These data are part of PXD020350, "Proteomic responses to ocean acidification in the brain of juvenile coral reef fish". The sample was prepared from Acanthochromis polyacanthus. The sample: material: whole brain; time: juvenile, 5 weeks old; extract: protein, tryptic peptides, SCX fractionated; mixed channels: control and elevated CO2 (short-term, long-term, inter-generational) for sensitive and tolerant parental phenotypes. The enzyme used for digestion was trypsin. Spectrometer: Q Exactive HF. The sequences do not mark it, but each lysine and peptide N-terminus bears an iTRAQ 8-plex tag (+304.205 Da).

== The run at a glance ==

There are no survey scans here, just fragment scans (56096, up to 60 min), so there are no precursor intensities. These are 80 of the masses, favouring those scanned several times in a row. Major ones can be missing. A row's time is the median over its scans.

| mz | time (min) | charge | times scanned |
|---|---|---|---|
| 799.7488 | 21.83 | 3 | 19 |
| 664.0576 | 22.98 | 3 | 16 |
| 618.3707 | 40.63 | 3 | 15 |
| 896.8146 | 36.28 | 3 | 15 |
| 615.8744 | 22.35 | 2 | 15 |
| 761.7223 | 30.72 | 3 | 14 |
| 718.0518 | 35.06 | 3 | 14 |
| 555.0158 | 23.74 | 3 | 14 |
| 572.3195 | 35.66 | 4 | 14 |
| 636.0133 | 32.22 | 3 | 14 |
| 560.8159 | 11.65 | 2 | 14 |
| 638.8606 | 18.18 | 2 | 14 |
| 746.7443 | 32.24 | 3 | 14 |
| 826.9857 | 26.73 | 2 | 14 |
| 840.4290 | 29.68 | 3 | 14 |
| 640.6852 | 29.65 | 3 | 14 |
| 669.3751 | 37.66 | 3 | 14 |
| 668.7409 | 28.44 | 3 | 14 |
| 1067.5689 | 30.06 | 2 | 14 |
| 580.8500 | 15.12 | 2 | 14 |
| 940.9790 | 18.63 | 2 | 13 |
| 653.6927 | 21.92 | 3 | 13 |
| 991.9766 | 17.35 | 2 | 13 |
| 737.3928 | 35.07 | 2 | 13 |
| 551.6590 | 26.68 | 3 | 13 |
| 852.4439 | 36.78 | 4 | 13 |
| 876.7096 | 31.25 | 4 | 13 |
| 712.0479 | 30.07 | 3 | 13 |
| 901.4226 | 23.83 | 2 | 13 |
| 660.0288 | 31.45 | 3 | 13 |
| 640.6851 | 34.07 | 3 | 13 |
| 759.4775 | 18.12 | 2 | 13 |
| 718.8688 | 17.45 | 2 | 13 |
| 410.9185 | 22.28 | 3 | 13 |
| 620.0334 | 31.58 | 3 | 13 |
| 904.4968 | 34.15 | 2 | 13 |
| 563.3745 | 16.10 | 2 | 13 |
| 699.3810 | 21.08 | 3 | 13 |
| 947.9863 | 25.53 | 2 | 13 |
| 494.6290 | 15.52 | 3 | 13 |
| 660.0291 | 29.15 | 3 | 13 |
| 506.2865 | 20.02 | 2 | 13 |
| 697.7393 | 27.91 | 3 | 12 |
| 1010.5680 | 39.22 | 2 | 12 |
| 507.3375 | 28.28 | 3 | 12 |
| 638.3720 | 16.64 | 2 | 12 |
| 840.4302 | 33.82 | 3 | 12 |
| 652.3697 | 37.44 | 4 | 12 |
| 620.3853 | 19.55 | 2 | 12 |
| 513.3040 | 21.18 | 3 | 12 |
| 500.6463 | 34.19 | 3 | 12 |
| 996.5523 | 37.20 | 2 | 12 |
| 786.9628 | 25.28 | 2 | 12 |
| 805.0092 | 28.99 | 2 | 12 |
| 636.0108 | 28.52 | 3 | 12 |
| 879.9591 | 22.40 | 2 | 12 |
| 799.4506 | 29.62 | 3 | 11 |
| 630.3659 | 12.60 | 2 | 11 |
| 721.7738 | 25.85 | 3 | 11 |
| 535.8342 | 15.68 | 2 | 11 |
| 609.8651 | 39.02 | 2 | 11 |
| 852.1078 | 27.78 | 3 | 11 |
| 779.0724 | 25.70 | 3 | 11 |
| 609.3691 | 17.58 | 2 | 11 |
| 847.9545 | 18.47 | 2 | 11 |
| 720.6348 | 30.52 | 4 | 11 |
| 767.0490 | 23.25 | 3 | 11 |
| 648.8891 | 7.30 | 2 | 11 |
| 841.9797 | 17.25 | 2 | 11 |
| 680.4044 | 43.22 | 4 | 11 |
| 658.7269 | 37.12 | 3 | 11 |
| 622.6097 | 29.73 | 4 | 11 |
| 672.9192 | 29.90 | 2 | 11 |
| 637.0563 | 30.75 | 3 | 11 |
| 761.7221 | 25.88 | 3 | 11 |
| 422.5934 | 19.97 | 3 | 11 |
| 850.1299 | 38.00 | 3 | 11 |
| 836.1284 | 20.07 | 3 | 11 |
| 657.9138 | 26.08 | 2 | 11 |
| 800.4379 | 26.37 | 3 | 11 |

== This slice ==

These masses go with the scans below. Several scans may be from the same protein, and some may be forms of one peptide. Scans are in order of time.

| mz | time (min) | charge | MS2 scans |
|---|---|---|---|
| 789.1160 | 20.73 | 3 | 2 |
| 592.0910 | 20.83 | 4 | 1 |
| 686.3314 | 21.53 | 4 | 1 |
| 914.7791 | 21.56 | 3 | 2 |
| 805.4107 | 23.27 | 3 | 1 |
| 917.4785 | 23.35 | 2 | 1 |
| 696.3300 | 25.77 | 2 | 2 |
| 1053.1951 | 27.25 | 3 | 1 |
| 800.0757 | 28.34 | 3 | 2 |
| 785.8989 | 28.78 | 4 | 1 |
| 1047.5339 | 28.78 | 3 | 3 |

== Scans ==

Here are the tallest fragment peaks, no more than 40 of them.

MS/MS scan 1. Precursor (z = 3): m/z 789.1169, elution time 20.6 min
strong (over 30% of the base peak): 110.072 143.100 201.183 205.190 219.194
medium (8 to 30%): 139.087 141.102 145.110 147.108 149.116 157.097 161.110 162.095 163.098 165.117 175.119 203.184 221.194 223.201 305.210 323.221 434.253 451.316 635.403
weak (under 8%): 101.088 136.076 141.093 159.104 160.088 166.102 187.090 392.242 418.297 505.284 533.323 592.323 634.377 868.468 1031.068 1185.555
Hits: {"EASYLSDDLKPSK": "90%"}
Annotation:
451.316 y1
635.403 y3
434.253 b1
505.284 b2
592.323 b3
868.468 b5
1185.555 b8
136.076 immonium Y
305.210 intact tag

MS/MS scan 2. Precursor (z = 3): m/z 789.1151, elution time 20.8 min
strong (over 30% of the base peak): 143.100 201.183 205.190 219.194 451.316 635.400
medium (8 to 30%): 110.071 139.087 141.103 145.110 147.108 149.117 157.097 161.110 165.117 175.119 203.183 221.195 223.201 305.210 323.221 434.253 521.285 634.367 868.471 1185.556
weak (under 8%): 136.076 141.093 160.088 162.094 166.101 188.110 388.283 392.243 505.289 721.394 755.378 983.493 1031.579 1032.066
The same precursor as scan 1 and at about the same time. The peaks in common include scan 1's b1, b2, b5, b8, y1 and y3.
Hits: {"EASYLSDDLKPSK": "99%"}
Annotation:
451.316 y1
635.400 y3
434.253 b1
505.289 b2
755.378 b4
868.471 b5
1185.556 b8
136.076 immonium Y
305.210 intact tag

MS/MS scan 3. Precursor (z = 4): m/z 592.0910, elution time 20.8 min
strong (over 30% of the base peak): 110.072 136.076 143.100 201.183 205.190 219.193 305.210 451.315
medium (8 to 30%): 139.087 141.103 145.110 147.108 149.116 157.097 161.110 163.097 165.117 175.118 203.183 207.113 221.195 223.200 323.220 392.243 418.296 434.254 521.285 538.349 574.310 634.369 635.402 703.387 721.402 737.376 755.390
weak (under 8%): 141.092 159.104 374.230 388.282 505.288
The same neutral mass as scan 1, in a different charge state and at about the same time. Recurring here: scan 1's b1, b2, y1 and y3.
Hits: {"EASYLSDDLKPSK": "99%"}
Annotation:
451.315 y1
538.349 y2
635.402 y3
434.254 b1
505.288 b2
755.390 b4
574.310 b3-H2O
737.376 b4-H2O
136.076 immonium Y
305.210 intact tag

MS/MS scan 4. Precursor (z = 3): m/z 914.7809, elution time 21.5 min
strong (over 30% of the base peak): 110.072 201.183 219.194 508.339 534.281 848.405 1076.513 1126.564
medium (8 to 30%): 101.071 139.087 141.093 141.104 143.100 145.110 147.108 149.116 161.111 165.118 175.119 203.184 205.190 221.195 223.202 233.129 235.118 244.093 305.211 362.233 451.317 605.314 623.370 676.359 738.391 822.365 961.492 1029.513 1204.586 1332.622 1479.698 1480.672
Hits: {"GGDAAGDLDQQFHPYQDDGK": "99%"}
Annotation:
451.317 y1
508.339 y2
623.370 y3
738.391 y4
1029.513 y6
1126.564 y7
362.233 b1
534.281 b3
605.314 b4
676.359 b5
848.405 b7
961.492 b8
1076.513 b9
1332.622 b11
1479.698 b12
235.118 internal HP
244.093 internal DQ
101.071 immonium Q
110.072 immonium H
305.211 intact tag

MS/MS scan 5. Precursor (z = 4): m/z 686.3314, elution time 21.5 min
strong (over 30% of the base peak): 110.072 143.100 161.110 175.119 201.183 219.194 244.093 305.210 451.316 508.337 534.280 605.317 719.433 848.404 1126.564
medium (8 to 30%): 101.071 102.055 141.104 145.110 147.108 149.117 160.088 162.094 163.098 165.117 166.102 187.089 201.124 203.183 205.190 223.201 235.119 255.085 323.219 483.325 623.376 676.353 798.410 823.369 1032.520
The same neutral mass as scan 4, at another charge and at about the same time. The peaks in common include that scan's b3, b4, b5, b7, y1, y2 and y7.
Hits: {"GGDAAGDLDQQFHPYQDDGK": "90%"}
Annotation:
451.316 y1
508.337 y2
1126.564 y7
534.280 b3
605.317 b4
676.353 b5
848.404 b7
244.093 internal GDA
101.071 immonium Q
110.072 immonium H
305.210 intact tag

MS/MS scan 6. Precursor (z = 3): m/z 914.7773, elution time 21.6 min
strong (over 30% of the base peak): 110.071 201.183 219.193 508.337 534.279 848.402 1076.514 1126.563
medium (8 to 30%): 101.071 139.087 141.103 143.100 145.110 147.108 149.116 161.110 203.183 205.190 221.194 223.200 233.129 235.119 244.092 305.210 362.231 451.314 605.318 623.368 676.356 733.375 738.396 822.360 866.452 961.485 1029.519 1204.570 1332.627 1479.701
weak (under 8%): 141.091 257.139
The same precursor as scan 4 and at about the same time. Recurring here: that scan's b11, b12, y1, y2, y3, y4, y6 and y7.
Hits: {"GGDAAGDLDQQFHPYQDDGK": "99%"}
Annotation:
451.314 y1
508.337 y2
623.368 y3
738.396 y4
866.452 y5
1029.519 y6
1126.563 y7
362.231 b1
534.279 b3
605.318 b4
676.356 b5
733.375 b6
848.402 b7
961.485 b8
1076.514 b9
1204.570 b10
1332.627 b11
1479.701 b12
235.119 internal HP
244.092 internal DQ
101.071 immonium Q
110.071 immonium H
305.210 intact tag

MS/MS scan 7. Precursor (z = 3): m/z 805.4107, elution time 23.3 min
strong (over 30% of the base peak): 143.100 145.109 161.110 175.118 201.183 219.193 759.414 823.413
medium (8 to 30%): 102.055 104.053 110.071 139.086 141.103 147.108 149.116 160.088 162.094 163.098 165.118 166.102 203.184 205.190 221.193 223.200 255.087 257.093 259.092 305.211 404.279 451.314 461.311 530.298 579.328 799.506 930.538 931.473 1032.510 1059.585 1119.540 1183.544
Hits: {"RPAVAMETASTGDPM[Oxidation]SGLFR": "90%"}
Annotation:
175.118 y1
579.328 y5
823.413 y7
1183.544 y11
461.311 b1
799.506 b5
930.538 b6
1059.585 b7
530.298 b7²⁺
759.414 y7-CH4SO
1032.510 y10-CH4SO
1119.540 y11-CH4SO
102.055 immonium E
104.053 immonium M
305.211 intact tag

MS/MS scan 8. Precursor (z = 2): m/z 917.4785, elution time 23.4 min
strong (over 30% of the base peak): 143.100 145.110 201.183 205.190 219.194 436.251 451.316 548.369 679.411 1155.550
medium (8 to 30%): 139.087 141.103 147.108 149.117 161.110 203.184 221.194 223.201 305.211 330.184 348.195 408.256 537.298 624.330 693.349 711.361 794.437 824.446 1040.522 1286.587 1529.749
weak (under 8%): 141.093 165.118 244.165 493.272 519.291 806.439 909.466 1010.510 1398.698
Hits: {"MTSSLTDDMPK": "99%"}
Annotation:
451.316 y1
548.369 y2
679.411 y3
794.437 y4
909.466 y5
1010.510 y6
1398.698 y10
436.251 b1
537.298 b2
624.330 b3
711.361 b4
824.446 b5
1040.522 b7
1155.550 b8
1286.587 b9
519.291 b2-H2O
693.349 b4-H2O
806.439 b5-H2O
408.256 a1
305.211 intact tag

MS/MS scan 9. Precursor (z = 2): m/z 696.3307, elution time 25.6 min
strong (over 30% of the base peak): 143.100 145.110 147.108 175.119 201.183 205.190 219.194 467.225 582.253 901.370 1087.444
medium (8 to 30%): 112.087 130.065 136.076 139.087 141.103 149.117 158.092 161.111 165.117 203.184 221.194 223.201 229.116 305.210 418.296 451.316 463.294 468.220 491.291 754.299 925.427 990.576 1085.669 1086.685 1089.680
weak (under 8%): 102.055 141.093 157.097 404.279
Hits: {"WFGDDYER": "99%"}
Annotation:
175.119 y1
467.225 y3
582.253 y4
754.299 y6
901.370 y7
491.291 b1
925.427 b5
158.092 y1-NH3
463.294 a1
102.055 immonium E
112.087 immonium R-NH3
136.076 immonium Y
305.210 intact tag

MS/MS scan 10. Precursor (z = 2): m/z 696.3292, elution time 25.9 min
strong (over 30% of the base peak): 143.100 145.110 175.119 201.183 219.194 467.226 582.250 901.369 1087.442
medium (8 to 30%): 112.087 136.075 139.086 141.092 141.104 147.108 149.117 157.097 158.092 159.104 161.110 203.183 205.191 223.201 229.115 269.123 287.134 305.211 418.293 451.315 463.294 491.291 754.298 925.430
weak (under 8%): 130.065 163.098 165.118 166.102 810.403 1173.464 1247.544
Same precursor as scan 9 and at about the same time. The peaks in common include that scan's b1, b5, y1, y3, y4, y6 and y7.
Hits: {"WFGDDYER": "99%"}
Annotation:
175.119 y1
467.226 y3
582.250 y4
754.298 y6
901.369 y7
491.291 b1
810.403 b4
925.430 b5
158.092 y1-NH3
287.134 y2-NH3
463.294 a1
112.087 immonium R-NH3
136.075 immonium Y
305.211 intact tag

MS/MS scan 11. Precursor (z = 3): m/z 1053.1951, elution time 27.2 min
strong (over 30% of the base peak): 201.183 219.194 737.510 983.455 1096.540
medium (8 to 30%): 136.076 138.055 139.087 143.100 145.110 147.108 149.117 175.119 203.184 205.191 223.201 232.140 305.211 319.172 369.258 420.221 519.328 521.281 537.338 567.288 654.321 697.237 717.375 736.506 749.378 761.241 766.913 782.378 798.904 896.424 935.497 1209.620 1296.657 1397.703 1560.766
Hits: {"KPM[Oxidation]NDDGDVYTSLLSNQSFTSGR with an M+1 precursor": "99%"}
Annotation:
175.119 y1
232.140 y2
319.172 y3
420.221 y4
567.288 y5
654.321 y6
782.378 y7
896.424 y8
983.455 y9
1096.540 y10
1209.620 y11
1296.657 y12
1397.703 y13
1560.766 y14
737.510 b1
369.258 b1²⁺
749.378 b8²⁺
798.904 b9²⁺
136.076 immonium Y
305.211 intact tag

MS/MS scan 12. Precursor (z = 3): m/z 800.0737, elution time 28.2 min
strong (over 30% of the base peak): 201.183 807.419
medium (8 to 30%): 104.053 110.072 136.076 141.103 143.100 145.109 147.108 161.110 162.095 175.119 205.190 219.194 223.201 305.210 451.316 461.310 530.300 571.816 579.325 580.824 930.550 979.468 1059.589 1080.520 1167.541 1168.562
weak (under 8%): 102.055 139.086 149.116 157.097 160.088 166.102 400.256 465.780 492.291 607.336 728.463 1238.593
Compared with scan 7, this peptide measures about 16.01 Da lighter. Shared peaks include that scan's b1, b6, b7, b7²⁺, y1 and y5. Moved by the same mass: scan 7's y7 to 807.419, y11 to 1167.541.
Hits: {"RPAVAMETASTGDPMSGLFR": "99%"}
Annotation:
175.119 y1
492.291 y4
579.325 y5
807.419 y7
979.468 y9
1080.520 y10
1167.541 y11
1238.593 y12
461.310 b1
728.463 b4
400.256 b5²⁺
930.550 b6
465.780 b6²⁺
1059.589 b7
530.300 b7²⁺
580.824 b8²⁺
571.816 b8-H2O²⁺
607.336 b9-H2O²⁺
102.055 immonium E
104.053 immonium M
305.210 intact tag

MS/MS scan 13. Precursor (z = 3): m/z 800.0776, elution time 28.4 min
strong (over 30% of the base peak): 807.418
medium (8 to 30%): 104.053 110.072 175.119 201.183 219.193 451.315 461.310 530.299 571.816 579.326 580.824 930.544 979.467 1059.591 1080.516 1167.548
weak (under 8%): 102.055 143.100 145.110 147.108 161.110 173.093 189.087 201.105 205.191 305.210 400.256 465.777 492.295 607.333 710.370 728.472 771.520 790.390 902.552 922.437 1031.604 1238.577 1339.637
The same precursor as scan 12 and at about the same time. Recurring here: scan 12's y1, y4, y5, y7, y9, y10, y11 and y12.
Hits: {"RPAVAMETASTGDPMSGLFR": "99%"}
Annotation:
175.119 y1
492.295 y4
579.326 y5
710.370 y6
807.418 y7
922.437 y8
979.467 y9
1080.516 y10
1167.548 y11
1238.577 y12
1339.637 y13
461.310 b1
728.472 b4
400.256 b5²⁺
930.544 b6
465.777 b6²⁺
1059.591 b7
530.299 b7²⁺
580.824 b8²⁺
790.390 y7-NH3
571.816 b8-H2O²⁺
607.333 b9-H2O²⁺
902.552 a6
1031.604 a7
173.093 internal TA
189.087 internal ST
102.055 immonium E
104.053 immonium M

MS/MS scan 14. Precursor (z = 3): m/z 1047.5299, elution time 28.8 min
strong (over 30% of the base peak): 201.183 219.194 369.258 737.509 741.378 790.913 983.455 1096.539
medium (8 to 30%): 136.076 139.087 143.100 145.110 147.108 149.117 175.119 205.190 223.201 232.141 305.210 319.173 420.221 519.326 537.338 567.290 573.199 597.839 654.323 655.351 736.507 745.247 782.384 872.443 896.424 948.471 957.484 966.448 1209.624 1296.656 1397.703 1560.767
Hits: {"KPMNDDGDVYTSLLSNQSFTSGR": "99%"}
Annotation:
175.119 y1
232.141 y2
319.173 y3
420.221 y4
567.290 y5
654.323 y6
782.384 y7
896.424 y8
983.455 y9
1096.539 y10
1209.624 y11
1296.656 y12
1397.703 y13
1560.767 y14
737.509 b1
369.258 b1²⁺
597.839 b5²⁺
655.351 b6²⁺
741.378 b8²⁺
790.913 b9²⁺
872.443 b10²⁺
957.484 b12-H2O²⁺
573.199 internal PMNDD
136.076 immonium Y
305.210 intact tag

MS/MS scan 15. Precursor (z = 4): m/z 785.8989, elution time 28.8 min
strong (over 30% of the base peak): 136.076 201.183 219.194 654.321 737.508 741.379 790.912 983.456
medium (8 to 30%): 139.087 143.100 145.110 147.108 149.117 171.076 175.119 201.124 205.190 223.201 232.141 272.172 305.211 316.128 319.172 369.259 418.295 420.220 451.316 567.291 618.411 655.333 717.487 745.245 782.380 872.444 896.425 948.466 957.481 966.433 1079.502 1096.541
The same neutral mass as scan 14, in a different charge state and at about the same time. The peaks in common include scan 14's y3, y4, y5, y6, y7, y8, y9 and y10.
Hits: {"KPMNDDGDVYTSLLSNQSFTSGR": "99%"}
Annotation:
175.119 y1
232.141 y2
319.172 y3
420.220 y4
567.291 y5
654.321 y6
782.380 y7
896.425 y8
983.456 y9
1096.541 y10
737.508 b1
369.259 b1²⁺
741.379 b8²⁺
790.912 b9²⁺
872.444 b10²⁺
966.433 y9-NH3
1079.502 y10-NH3
957.481 b12-H2O²⁺
201.124 internal SL
136.076 immonium Y
305.211 intact tag

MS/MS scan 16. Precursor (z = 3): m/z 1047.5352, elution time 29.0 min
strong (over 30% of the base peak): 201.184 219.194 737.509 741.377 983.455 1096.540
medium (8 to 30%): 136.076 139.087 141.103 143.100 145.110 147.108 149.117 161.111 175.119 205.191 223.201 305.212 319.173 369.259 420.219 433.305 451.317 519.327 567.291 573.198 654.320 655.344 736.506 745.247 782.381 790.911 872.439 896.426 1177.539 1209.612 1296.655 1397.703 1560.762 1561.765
Same precursor as scan 14 and at about the same time. Recurring here: scan 14's y7, y8, y9, y10, y11, y12, y13 and y14.
Hits: {"KPMNDDGDVYTSLLSNQSFTSGR": "99%"}
Annotation:
175.119 y1
319.173 y3
420.219 y4
567.291 y5
654.320 y6
782.381 y7
896.426 y8
983.455 y9
1096.540 y10
1209.612 y11
1296.655 y12
1397.703 y13
1560.762 y14
737.509 b1
369.259 b1²⁺
655.344 b6²⁺
741.377 b8²⁺
790.911 b9²⁺
872.439 b10²⁺
573.198 internal PMNDD
136.076 immonium Y
305.212 intact tag
1561.765 y14 M+1

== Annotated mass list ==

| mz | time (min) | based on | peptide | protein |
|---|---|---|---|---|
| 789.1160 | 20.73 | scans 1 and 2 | EASYLSDDLKPSK | Reticulon (A0A3Q1F6M1) |
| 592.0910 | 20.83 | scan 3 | EASYLSDDLKPSK | Reticulon (A0A3Q1F6M1) |
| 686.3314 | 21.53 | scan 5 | GGDAAGDLDQQFHPYQDDGK | Reticulon (A0A3Q1F6M1) |
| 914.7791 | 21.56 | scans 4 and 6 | GGDAAGDLDQQFHPYQDDGK | Reticulon (A0A3Q1F6M1) |
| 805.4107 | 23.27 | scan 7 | RPAVAMETASTGDPM[Oxidation]SGLFR | Reticulon (A0A3Q1F6M1) |
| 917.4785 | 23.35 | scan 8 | MTSSLTDDMPK | Reticulon (A0A3Q1F6M1) |
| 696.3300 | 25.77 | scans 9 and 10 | WFGDDYER | Reticulon (A0A3Q1F6M1) |
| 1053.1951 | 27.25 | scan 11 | KPM[Oxidation]NDDGDVYTSLLSNQSFTSGR with an M+1 precursor | Reticulon (A0A3Q1F6M1) |
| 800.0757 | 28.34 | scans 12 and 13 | RPAVAMETASTGDPMSGLFR | Reticulon (A0A3Q1F6M1) |
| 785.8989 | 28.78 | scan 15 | KPMNDDGDVYTSLLSNQSFTSGR | Reticulon (A0A3Q1F6M1) |
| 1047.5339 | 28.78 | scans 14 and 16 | KPMNDDGDVYTSLLSNQSFTSGR | Reticulon (A0A3Q1F6M1) |

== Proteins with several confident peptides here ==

- Scans 1, 2, 3, 4, 5, 6, 7, 8, 9, 10, 11, 12, 13, 14, 15 and 16: 6 peptides of Reticulon (A0A3Q1F6M1). These scans cover residues 15-22, 44-119 and 143-153 of its 735 residues.